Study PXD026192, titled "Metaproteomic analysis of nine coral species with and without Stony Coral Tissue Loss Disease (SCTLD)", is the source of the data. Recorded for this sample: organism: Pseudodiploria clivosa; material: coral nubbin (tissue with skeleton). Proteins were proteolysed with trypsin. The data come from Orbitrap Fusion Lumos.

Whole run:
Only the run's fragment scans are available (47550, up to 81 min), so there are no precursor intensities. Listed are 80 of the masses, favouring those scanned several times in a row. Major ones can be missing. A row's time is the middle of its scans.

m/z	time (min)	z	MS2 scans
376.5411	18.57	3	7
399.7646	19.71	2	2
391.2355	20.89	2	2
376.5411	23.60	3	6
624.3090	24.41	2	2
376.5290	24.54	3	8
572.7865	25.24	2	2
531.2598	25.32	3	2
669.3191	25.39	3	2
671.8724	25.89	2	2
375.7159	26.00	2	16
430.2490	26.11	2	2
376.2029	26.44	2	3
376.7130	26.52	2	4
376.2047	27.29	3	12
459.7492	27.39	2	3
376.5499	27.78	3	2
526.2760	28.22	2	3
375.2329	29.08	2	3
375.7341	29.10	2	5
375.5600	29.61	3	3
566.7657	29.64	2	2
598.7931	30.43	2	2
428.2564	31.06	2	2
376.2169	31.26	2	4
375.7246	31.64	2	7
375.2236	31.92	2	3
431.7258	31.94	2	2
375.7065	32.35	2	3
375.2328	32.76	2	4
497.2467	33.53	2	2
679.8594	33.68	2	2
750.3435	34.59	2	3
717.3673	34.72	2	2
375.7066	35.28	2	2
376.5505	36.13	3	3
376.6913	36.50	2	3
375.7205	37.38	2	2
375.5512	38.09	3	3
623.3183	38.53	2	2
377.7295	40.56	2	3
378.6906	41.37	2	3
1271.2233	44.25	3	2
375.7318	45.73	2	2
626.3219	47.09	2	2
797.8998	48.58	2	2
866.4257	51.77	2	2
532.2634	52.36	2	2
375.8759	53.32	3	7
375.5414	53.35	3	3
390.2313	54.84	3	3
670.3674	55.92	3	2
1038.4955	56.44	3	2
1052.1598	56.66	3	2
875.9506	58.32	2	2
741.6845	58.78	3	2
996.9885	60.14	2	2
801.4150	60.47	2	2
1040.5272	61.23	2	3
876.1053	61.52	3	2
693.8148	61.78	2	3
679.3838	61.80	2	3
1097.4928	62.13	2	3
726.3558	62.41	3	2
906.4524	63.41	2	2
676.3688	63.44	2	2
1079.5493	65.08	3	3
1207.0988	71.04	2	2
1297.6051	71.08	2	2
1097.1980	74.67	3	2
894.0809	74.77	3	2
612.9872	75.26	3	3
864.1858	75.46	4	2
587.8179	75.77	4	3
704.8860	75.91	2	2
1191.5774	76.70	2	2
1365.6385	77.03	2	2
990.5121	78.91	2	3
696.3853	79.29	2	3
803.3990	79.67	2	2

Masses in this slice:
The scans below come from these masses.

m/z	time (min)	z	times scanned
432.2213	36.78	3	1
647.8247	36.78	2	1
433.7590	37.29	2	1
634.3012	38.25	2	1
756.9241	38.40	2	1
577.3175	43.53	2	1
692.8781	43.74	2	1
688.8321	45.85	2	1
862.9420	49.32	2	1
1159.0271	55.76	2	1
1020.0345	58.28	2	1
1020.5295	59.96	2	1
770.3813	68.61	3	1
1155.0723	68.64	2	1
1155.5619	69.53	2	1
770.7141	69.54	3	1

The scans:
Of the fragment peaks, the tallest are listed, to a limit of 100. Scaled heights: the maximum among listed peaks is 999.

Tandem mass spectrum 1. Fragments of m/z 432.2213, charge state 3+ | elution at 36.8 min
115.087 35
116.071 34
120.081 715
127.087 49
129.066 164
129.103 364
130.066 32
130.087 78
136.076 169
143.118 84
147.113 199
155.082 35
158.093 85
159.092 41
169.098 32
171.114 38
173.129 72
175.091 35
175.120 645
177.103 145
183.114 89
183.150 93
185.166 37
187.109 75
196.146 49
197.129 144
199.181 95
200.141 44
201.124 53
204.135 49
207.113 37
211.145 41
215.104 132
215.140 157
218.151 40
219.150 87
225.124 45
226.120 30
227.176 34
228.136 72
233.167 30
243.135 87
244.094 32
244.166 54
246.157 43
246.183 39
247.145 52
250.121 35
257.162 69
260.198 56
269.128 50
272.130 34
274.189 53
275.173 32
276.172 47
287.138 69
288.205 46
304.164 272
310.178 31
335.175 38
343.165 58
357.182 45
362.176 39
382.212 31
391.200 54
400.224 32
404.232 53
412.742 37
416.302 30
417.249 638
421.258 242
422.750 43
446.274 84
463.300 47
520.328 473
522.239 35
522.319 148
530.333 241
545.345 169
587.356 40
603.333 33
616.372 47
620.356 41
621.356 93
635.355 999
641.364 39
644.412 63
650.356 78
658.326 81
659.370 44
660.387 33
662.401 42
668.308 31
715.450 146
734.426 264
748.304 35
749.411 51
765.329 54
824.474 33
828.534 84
Fragment annotation: 175.120 y1 +R, 304.164 y2 +E, 417.249 y3 +I, 530.333 y4 +L, 659.370 y5 +E, 276.172 b2 +FK, 391.200 b3 +D, 522.239 b4 +M, 765.329 b6 +NE, 158.093 y1-NH3, 287.138 y2-NH3, 400.224 y3-NH3, 641.364 y5-H2O, 748.304 b6-NH3, 357.182 internal NEL, 120.081 Imm-F
First choice: FKDMNELIER [99%]

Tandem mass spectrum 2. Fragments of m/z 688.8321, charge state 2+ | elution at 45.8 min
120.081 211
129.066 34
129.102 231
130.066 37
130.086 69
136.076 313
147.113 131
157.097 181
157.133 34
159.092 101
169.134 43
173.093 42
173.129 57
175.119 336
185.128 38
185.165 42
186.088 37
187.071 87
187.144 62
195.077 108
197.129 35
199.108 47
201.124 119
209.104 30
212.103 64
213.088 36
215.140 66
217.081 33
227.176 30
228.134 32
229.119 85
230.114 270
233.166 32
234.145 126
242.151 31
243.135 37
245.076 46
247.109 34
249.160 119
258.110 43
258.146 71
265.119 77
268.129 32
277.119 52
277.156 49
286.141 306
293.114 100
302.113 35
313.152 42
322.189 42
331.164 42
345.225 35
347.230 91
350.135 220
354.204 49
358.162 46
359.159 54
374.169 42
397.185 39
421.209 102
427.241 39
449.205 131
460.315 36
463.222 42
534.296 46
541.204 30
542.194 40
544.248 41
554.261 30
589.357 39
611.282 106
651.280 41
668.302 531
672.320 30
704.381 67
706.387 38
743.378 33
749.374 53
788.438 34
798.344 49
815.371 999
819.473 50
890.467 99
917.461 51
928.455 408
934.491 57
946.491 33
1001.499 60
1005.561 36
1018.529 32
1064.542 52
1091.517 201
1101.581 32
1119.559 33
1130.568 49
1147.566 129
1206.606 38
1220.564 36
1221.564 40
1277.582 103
Fragment annotation: 175.119 y1 +R, 554.261 y4 +YTD, 611.282 y5 +G, 668.302 y6 +G, 815.371 y7 +F, 928.455 y8 +I, 1091.517 y9 +Y, 1220.564 y10 +E, 1277.582 y11 +G, 157.097 b2 +VG, 286.141 b3 +E, 449.205 b4 +Y, 374.169 y3-NH3, 651.280 y6-NH3, 798.344 y7-NH3, 268.129 b3-H2O, 129.102 a2, 258.146 a3, 421.209 a4, 187.071 internal GE, 217.081 internal TD, 247.109 internal YT-H2O, 249.160 internal YI-CO, 265.119 internal YT, 277.156 internal YI, 293.114 internal EY, 350.135 internal GEY, 463.222 internal GEYI, 120.081 Imm-F, 136.076 Imm-Y, 1221.564 y10 isotope
First choice: VGEYIFGGYTDR [99%]

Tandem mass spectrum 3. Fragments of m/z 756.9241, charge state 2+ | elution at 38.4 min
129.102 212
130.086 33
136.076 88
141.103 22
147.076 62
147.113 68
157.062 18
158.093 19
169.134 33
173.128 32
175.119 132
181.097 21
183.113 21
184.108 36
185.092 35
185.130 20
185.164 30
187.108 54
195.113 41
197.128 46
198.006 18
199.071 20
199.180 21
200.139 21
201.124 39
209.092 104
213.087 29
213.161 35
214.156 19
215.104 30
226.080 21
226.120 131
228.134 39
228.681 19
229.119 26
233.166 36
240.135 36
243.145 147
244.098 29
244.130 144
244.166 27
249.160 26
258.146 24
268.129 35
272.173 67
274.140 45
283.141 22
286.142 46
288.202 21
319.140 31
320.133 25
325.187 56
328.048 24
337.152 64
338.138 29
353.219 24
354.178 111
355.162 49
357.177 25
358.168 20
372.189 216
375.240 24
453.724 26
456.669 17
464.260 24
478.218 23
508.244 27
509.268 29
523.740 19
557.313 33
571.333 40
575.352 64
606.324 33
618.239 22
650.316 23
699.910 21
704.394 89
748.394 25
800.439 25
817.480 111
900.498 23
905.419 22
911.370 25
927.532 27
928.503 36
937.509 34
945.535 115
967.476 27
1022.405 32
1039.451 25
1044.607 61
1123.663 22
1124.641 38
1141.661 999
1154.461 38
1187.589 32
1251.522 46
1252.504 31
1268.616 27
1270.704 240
Fragment annotation: 175.119 y1 +R, 288.202 y2 +I, 375.240 y3 +S, 575.352 y5 +SL, 704.394 y6 +E, 817.480 y7 +L, 945.535 y8 +Q, 1044.607 y9 +V, 1141.661 y10 +P, 571.333 y10++, 1270.704 y11 +E, 243.145 b2 +NK, 372.189 b3 +E, 158.093 y1-NH3, 927.532 y8-H2O, 928.503 y8-NH3, 1124.641 y10-NH3, 226.120 b2-NH3, 354.178 b3-H2O, 355.162 b3-NH3, 169.134 internal PV-CO, 173.128 internal SL-CO, 183.113 internal SL-H2O, 197.128 internal PV, 200.139 internal VQ-CO, 201.124 internal SL, 228.134 internal VQ, 240.135 internal KE-H2O, 258.146 internal KE, 325.187 internal PVQ
First choice: NKEPVQLESLSIR [99%]

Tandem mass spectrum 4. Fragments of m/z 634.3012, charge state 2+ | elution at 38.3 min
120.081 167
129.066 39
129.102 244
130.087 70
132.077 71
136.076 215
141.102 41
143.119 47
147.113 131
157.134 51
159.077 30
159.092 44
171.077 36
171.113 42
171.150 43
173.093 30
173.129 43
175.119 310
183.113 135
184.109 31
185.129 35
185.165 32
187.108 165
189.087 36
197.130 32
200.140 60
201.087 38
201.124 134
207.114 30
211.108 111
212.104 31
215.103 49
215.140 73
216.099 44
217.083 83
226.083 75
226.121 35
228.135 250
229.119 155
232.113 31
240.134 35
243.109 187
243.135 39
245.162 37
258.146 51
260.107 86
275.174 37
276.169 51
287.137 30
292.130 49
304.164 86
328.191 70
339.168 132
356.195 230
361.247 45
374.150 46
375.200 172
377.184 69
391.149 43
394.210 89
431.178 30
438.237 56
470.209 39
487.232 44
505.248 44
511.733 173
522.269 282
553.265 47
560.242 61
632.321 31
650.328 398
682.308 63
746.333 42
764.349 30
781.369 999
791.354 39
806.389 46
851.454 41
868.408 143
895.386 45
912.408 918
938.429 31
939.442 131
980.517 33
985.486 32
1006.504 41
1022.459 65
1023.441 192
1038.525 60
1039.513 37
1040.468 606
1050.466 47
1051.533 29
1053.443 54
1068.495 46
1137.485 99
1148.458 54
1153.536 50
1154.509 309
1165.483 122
Fragment annotation: no ion series assigned
First choice: no reliable match

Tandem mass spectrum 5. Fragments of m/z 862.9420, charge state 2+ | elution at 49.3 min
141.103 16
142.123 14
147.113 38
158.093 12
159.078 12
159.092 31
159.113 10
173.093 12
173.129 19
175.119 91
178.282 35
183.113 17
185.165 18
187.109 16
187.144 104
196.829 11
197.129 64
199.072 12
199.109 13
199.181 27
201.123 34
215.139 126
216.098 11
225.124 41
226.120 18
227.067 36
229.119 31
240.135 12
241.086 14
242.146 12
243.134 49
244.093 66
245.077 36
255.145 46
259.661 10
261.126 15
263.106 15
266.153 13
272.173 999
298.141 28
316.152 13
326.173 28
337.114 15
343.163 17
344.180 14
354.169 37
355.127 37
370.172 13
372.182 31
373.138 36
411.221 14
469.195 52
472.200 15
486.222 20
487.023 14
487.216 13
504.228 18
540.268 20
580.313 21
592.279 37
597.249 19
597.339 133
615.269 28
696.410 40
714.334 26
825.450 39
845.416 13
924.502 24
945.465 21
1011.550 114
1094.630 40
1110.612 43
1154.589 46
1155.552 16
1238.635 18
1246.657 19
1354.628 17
Fragment annotation: no ion series assigned
First choice: not identified

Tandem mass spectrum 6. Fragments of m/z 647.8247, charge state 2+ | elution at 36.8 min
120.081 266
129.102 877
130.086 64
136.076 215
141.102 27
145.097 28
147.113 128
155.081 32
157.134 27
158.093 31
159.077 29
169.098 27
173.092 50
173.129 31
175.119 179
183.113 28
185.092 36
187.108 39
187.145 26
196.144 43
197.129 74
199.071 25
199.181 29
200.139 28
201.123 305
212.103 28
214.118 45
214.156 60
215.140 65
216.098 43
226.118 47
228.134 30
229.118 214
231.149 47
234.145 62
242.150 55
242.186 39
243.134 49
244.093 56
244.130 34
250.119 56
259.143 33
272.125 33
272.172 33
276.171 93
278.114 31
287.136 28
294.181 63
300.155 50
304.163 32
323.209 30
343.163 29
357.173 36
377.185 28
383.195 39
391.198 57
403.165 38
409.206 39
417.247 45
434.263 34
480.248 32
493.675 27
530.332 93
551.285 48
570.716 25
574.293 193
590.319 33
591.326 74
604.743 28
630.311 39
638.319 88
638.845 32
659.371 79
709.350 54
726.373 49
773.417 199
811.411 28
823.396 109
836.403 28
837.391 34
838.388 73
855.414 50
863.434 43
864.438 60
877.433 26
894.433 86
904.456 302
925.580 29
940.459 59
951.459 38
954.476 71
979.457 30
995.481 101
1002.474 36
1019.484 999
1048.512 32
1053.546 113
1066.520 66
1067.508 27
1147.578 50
Same neutral mass as scan 1, in a different charge state and at about the same time. Shared peaks include scan 1's b2, b3, y1, y2, y3, y4 and y5.
Fragment annotation: 175.119 y1 +R, 304.163 y2 +E, 417.247 y3 +I, 530.332 y4 +L, 659.371 y5 +E, 773.417 y6 +N, 904.456 y7 +M, 1019.484 y8 +D, 1147.578 y9 +K, 574.293 y9++, 276.171 b2 +FK, 391.198 b3 +D, 158.093 y1-NH3, 287.136 y2-NH3, 259.143 b2-NH3, 120.081 Imm-F
First choice: FKDMNELIER [90%]

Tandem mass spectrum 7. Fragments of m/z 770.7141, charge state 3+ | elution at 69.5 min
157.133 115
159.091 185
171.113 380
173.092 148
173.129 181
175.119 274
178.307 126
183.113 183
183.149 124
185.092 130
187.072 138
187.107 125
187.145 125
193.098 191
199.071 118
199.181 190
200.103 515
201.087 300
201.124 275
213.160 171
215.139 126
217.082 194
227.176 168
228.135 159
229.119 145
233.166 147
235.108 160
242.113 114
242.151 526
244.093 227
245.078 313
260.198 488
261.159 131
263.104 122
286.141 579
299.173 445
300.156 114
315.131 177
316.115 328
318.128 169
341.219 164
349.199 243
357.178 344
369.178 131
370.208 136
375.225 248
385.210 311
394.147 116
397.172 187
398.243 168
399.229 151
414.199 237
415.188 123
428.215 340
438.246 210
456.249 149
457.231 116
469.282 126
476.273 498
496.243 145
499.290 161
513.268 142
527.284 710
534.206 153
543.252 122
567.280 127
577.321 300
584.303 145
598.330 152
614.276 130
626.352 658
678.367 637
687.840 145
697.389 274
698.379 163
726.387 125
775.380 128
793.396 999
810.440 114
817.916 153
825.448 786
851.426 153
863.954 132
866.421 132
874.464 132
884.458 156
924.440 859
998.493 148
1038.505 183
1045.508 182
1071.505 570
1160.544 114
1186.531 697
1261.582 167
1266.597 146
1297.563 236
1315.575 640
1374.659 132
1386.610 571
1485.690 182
Fragment annotation: 260.198 y2 +LK, 375.225 y3 +N(deam), 476.273 y4 +T, 577.321 y5 +T, 678.367 y6 +T, 793.396 y7 +D, 924.440 y8 +M, 1071.505 y9 +F, 1186.531 y10 +D, 1315.575 y11 +E, 1386.610 y12 +A, 1485.690 y13 +V, 242.151 b2 +LQ, 357.178 b3 +N(deam), 414.199 b4 +G, 513.268 b5 +V, 626.352 b6 +I, 697.389 b7 +A, 825.448 b8 +Q, 775.380 y7-H2O, 1297.563 y11-H2O, 397.172 b4-NH3, 496.243 b5-NH3, 171.113 internal VA, 173.092 internal AE-CO, 199.071 internal DT-H2O, 200.103 internal AQ, 201.087 internal AE, 201.124 internal N(deam)L-CO, 213.160 internal VI, 217.082 internal DT, 228.135 internal QV, 229.119 internal N(deam)L, 235.108 internal DF-CO, 244.093 internal QN(deam), 245.078 internal ED, 263.104 internal DF, 299.173 internal AQV, 300.156 internal VAE, 316.115 internal AED, 318.128 internal DTT, 341.219 internal GVIA, 370.208 internal AQVA, 385.210 internal N(deam)GVI, 394.147 internal DFM, 428.215 internal QVAE
First choice: LQN(deam)GVIAQVAEDFMDTTTN(deam)LK [98%]

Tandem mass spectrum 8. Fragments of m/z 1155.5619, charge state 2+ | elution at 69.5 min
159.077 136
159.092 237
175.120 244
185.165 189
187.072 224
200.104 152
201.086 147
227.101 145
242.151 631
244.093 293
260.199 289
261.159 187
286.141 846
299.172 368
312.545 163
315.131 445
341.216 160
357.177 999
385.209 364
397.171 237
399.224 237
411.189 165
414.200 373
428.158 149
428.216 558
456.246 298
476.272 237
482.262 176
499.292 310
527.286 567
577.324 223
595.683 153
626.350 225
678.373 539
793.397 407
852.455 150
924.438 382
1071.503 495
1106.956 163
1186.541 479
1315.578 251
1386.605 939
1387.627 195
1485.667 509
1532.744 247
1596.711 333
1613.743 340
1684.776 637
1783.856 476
The same neutral mass as scan 7, in a different charge state and at about the same time. The peaks in common include scan 7's y6, y7, y8, y9, y10, y11, y12 and y13.
Fragment annotation: 260.199 y2 +LK, 476.272 y4 +TN(deam), 577.324 y5 +T, 678.373 y6 +T, 793.397 y7 +D, 924.438 y8 +M, 1071.503 y9 +F, 1186.541 y10 +D, 1315.578 y11 +E, 1386.605 y12 +A, 1485.667 y13 +V, 1613.743 y14 +Q, 1684.776 y15 +A, 242.151 b2 +LQ, 357.177 b3 +N(deam), 414.200 b4 +G, 626.350 b6 +VI, 1596.711 y14-NH3, 397.171 b4-NH3, 200.104 internal AQ, 201.086 internal AE, 244.093 internal QN(deam), 299.172 internal AQV, 385.209 internal N(deam)GVI, 428.216 internal QVAE
First choice: LQN(deam)GVIAQVAEDFMDTTTN(deam)LK [80%] or LQN(deam)GIVAQVAEDFMDTTTN(deam)LK [20%]

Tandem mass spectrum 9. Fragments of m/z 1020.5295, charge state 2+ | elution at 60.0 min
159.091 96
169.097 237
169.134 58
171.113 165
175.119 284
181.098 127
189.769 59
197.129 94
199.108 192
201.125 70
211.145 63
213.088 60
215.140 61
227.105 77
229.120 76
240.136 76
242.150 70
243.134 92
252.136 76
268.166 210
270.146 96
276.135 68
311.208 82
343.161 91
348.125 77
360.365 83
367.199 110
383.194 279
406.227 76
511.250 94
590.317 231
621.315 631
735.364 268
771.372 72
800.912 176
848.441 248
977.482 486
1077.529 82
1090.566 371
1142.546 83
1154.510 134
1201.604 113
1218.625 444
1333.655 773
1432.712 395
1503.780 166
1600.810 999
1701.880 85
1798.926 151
Fragment annotation: 175.119 y1 +R, 621.315 y4 +PYW, 735.364 y5 +N, 848.441 y6 +L, 977.482 y7 +E, 1090.566 y8 +I, 1218.625 y9 +Q, 1333.655 y10 +N(deam), 1432.712 y11 +V, 1503.780 y12 +A, 1600.810 y13 +P, 800.912 y13++, 1701.880 y14 +T, 1798.926 y15 +P, 242.150 b3 +AGL, 1201.604 y9-NH3, 169.097 internal PA, 171.113 internal GL, 181.098 internal PT-H2O, 199.108 internal PT, 211.145 internal LP, 215.140 internal IE-CO, 243.134 internal IE, 252.136 internal TPA-H2O, 268.166 internal GLP, 270.146 internal TPA, 343.161 internal VN(deam)Q, 367.199 internal PTPA, 383.194 internal PAVN(deam), 511.250 internal PAVN(deam)Q, 159.091 Imm-W
First choice: AGLPTPAVN(deam)QIELNPYWR [99%]

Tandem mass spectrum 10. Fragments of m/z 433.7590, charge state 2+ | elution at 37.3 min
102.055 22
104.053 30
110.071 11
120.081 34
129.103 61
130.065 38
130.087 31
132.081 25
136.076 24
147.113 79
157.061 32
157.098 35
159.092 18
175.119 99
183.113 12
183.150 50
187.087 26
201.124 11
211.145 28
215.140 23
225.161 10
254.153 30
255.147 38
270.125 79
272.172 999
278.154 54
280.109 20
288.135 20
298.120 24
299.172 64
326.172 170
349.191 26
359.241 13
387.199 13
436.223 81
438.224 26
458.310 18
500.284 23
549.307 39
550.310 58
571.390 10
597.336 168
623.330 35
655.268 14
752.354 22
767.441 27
Fragment annotation: 175.119 y1 +R, 272.172 y2 +P, 387.199 y3 +D, 500.284 y4 +L, 597.336 y5 +P, 299.172 y5++, 767.441 y7 +GI, 157.098 b2 +VG, 255.147 y2-NH3, 129.103 a2, 183.150 internal IP-CO, 211.145 internal IP, 326.172 internal PLD
First choice: VGIPLDPR [99%]

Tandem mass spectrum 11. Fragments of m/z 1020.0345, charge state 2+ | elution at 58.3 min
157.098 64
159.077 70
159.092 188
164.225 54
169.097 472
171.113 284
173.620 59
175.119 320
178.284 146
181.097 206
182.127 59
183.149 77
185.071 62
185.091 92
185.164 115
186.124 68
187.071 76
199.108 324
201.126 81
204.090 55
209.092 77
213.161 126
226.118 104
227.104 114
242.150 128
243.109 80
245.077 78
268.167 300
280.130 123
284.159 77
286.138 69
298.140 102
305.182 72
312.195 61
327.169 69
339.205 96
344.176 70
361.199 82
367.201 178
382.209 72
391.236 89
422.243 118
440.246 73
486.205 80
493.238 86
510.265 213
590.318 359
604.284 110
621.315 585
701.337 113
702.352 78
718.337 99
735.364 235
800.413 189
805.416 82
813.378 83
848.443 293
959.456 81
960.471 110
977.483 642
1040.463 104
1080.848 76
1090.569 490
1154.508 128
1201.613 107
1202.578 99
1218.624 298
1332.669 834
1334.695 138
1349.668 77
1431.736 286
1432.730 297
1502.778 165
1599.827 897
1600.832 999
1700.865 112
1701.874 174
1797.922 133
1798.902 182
Against scan 9, this peptide measures about 0.99 Da lighter. Shared peaks include that scan's b3, y1, y4, y5, y6, y7, y8 and y9. Moved by the same mass, divided by the ion's charge: that scan's y10 to 1332.669, y11 to 1431.736, y12 to 1502.778, y13 to 1599.827, y13++ to 800.413.
Fragment annotation: 175.119 y1 +R, 361.199 y2 +W, 621.315 y4 +PY, 735.364 y5 +N, 848.443 y6 +L, 977.483 y7 +E, 1090.569 y8 +I, 1218.624 y9 +Q, 1332.669 y10 +N, 1431.736 y11 +V, 1502.778 y12 +A, 1599.827 y13 +P, 800.413 y13++, 1700.865 y14 +T, 1797.922 y15 +P, 242.150 b3 +AGL, 339.205 b4 +P, 440.246 b5 +T, 344.176 y2-NH3, 604.284 y4-NH3, 718.337 y5-NH3, 1201.613 y9-NH3, 422.243 b5-H2O, 169.097 internal PA, 171.113 internal GL, 181.097 internal PT-H2O, 199.108 internal PT, 243.109 internal NQ, 268.167 internal GLP, 382.209 internal PAVN, 510.265 internal PAVNQ, 159.092 Imm-W, 1432.730 y11 isotope, 1600.832 y13 isotope, 1701.874 y14 isotope
First choice: AGLPTPAVNQIELNPYWR [90%]

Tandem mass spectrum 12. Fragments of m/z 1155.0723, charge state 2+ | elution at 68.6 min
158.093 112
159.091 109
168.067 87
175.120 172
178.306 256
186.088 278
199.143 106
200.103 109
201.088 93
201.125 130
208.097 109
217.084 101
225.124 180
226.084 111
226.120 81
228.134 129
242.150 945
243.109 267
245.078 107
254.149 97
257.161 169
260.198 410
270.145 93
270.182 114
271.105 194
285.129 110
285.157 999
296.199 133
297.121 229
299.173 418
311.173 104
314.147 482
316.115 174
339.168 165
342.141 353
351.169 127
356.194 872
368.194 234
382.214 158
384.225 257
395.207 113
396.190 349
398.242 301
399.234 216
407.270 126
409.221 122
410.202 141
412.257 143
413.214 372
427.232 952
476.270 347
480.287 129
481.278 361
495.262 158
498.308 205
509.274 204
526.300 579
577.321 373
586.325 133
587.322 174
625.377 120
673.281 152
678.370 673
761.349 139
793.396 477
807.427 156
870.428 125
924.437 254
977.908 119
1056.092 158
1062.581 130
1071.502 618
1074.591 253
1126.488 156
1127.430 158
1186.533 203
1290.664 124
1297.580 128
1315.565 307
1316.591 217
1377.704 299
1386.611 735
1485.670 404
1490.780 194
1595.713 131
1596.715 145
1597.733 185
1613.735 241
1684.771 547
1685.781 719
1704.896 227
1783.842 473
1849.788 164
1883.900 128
Compared with scan 7, the neutral mass is about 0.99 Da lighter. The peaks in common include that scan's y6, y7, y8, y9, y10, y11, y12 and y13. Moved by the same mass: that scan's b3 to 356.194, b4 to 413.214, b6 to 625.377.
Fragment annotation: 260.198 y2 +LK, 476.270 y4 +TN(deam), 577.321 y5 +T, 678.370 y6 +T, 793.396 y7 +D, 924.437 y8 +M, 1071.502 y9 +F, 1186.533 y10 +D, 1315.565 y11 +E, 1386.611 y12 +A, 1485.670 y13 +V, 1613.735 y14 +Q, 1684.771 y15 +A, 242.150 b2 +LQ, 356.194 b3 +N, 413.214 b4 +G, 625.377 b6 +VI, 1297.580 y11-H2O, 1595.713 y14-H2O, 1596.715 y14-NH3, 225.124 b2-NH3, 339.168 b3-NH3, 395.207 b4-H2O, 396.190 b4-NH3, 495.262 b5-NH3, 807.427 b8-NH3, 270.182 internal GVI, 299.173 internal AQV, 316.115 internal AED, 384.225 internal NGVI, 412.257 internal VIAQ, 1685.781 y15 isotope
First choice: LQNGVIAQVAEDFMDTTTN(deam)LK [50%] or LQNGIVAQVAEDFMDTTTN(deam)LK [45%]

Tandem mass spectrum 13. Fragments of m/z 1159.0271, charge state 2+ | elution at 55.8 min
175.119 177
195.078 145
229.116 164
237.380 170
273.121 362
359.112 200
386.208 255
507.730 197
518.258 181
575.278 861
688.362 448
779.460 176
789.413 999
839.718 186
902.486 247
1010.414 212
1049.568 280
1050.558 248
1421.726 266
Fragment annotation: 518.258 y4, 575.278 y5 +G, 688.362 y6 +L, 789.413 y7 +T, 902.486 y8 +I, 1049.568 y9 +F, 273.121 b3 +SGQ, 386.208 y3-NH3
First choice: SGQYSEDEGWQFITLGDQQK isolated at M+1 [85%] or SGQYSEDEGWQ(deam)FITLGDQQK [5%]

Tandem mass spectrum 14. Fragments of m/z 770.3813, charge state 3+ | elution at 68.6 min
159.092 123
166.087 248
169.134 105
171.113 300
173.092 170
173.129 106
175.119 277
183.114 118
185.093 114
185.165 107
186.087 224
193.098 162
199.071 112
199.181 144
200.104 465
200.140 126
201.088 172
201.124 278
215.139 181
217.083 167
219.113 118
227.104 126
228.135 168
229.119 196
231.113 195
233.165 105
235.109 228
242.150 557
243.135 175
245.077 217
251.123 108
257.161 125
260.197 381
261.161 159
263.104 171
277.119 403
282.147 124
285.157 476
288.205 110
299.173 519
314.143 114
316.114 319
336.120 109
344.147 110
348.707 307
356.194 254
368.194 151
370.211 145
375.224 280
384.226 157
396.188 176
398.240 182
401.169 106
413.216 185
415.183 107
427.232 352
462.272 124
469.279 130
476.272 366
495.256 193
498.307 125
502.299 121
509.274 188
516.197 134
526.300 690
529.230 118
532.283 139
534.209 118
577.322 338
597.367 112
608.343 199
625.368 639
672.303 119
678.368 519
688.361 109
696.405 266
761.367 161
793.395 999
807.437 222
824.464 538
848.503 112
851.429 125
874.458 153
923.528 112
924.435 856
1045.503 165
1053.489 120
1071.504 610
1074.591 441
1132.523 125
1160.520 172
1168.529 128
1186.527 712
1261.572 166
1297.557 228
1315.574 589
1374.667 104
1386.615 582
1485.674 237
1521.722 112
Compared with scan 7, the neutral mass is about 1.00 Da lighter. The peaks in common include that scan's y6, y7, y8, y9, y10, y11, y12 and y13. Moved by the same mass: that scan's b6 to 625.368, b7 to 696.405, b8 to 824.464.
Fragment annotation: 260.197 y2 +LK, 375.224 y3 +N(deam), 476.272 y4 +T, 577.322 y5 +T, 678.368 y6 +T, 793.395 y7 +D, 924.435 y8 +M, 1071.504 y9 +F, 1186.527 y10 +D, 1315.574 y11 +E, 1386.615 y12 +A, 1485.674 y13 +V, 242.150 b2 +LQ, 356.194 b3 +N, 413.216 b4 +G, 625.368 b6 +VI, 696.405 b7 +A, 824.464 b8 +Q, 923.528 b9 +V, 1053.489 y9-H2O, 1168.529 y10-H2O, 1297.557 y11-H2O, 396.188 b4-NH3, 495.256 b5-NH3, 608.343 b6-NH3, 807.437 b8-NH3, 171.113 internal VA, 173.092 internal AE-CO, 199.071 internal DT-H2O, 200.104 internal AQ, 200.140 internal QV-CO, 201.088 internal AE, 201.124 internal N(deam)L-CO, 217.083 internal DT, 228.135 internal QV, 229.119 internal N(deam)L, 235.109 internal DF-CO, 245.077 internal ED, 263.104 internal DF, 299.173 internal AQV, 316.114 internal AED, 370.211 internal AQVA, 384.226 internal NGVI, 415.183 internal VAED
First choice: LQNGVIAQVAEDFMDTTTN(deam)LK [95%]

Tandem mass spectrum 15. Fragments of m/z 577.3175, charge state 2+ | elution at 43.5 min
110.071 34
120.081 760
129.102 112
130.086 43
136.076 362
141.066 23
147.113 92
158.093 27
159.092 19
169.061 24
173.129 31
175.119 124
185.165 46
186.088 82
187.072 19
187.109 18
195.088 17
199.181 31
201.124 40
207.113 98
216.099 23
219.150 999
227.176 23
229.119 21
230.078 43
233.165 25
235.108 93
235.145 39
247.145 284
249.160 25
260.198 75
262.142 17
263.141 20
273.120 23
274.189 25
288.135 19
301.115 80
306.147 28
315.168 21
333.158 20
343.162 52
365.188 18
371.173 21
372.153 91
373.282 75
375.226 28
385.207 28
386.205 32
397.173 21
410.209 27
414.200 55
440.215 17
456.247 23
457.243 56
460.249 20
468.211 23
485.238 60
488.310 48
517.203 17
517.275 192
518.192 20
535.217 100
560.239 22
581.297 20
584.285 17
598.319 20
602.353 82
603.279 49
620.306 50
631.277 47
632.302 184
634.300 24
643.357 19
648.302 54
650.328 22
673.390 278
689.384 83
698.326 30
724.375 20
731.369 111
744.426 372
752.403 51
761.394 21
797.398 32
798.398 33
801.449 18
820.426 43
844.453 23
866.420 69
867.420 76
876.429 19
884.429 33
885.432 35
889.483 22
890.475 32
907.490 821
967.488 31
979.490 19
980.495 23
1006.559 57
Fragment annotation: 147.113 y1 +K, 260.198 y2 +L, 373.282 y3 +L, 488.310 y4 +D, 602.353 y5 +N, 673.390 y6 +A, 744.426 y7 +A, 907.490 y8 +Y, 1006.559 y9 +V, 247.145 b2 +FV, 410.209 b3 +Y, 129.102 y1-H2O, 130.086 y1-NH3, 889.483 y8-H2O, 876.429 b8-H2O, 219.150 a2, 158.093 internal AN-CO, 186.088 internal AN, 199.181 internal LL-CO, 201.124 internal DL-CO, 207.113 internal YA-CO, 227.176 internal LL, 229.119 internal DL, 230.078 internal ND, 235.108 internal YA, 235.145 internal VY-CO, 263.141 internal VY, 301.115 internal AND, 306.147 internal YAA, 343.162 internal NDL, 372.153 internal AAND, 414.200 internal ANDL, 456.247 internal NDLL, 120.081 Imm-F, 136.076 Imm-Y
First choice: FVYAANDLLK [99%]

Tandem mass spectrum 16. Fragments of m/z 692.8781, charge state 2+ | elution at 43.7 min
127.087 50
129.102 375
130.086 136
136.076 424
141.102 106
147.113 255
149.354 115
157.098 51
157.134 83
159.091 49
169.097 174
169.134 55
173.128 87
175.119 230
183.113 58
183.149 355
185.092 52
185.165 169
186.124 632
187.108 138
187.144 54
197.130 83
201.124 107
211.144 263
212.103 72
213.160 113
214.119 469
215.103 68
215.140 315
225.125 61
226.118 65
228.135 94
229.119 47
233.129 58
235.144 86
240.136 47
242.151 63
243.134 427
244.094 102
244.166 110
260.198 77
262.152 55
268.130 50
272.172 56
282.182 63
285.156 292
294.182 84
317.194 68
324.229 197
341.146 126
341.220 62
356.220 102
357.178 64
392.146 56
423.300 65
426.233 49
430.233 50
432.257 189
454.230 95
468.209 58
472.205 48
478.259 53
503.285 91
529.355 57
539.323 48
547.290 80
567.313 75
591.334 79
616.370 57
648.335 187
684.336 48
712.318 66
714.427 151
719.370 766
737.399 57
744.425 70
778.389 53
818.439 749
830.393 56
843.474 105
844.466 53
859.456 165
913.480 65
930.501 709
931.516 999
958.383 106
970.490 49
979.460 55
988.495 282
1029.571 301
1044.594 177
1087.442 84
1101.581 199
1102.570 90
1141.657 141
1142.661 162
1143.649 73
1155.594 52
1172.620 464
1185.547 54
Fragment annotation: 175.119 y1 +R, 262.152 y2 +S, 432.257 y4 +VA, 547.290 y5 +D, 648.335 y6 +T, 719.370 y7 +A, 818.439 y8 +V, 931.516 y9 +L, 1044.594 y10 +I, 1141.657 y11 +P, 244.094 b3 +GN(deam)A, 341.146 b4 +P, 454.230 b5 +I, 567.313 b6 +L, 426.233 a5, 539.323 a6, 282.182 internal API, 324.229 internal PIL, 423.300 internal PILV, 1142.661 y11 isotope
First choice: GN(deam)APILVATDVASR [98%]

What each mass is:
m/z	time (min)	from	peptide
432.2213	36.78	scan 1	FKDMNELIER
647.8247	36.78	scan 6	FKDMNELIER
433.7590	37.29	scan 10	VGIPLDPR
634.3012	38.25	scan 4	unlabelled
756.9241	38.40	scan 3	NKEPVQLESLSIR
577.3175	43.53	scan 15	FVYAANDLLK
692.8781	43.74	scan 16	GN(deam)APILVATDVASR
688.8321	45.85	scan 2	VGEYIFGGYTDR
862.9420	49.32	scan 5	unlabelled
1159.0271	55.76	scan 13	SGQYSEDEGWQFITLGDQQK isolated at M+1
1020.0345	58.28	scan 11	AGLPTPAVNQIELNPYWR
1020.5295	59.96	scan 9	AGLPTPAVN(deam)QIELNPYWR
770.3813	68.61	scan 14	LQNGVIAQVAEDFMDTTTN(deam)LK
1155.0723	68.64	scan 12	LQNGVIAQVAEDFMDTTTN(deam)LK (uncertain)
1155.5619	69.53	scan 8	LQN(deam)GVIAQVAEDFMDTTTN(deam)LK (uncertain)
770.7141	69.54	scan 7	LQN(deam)GVIAQVAEDFMDTTTN(deam)LK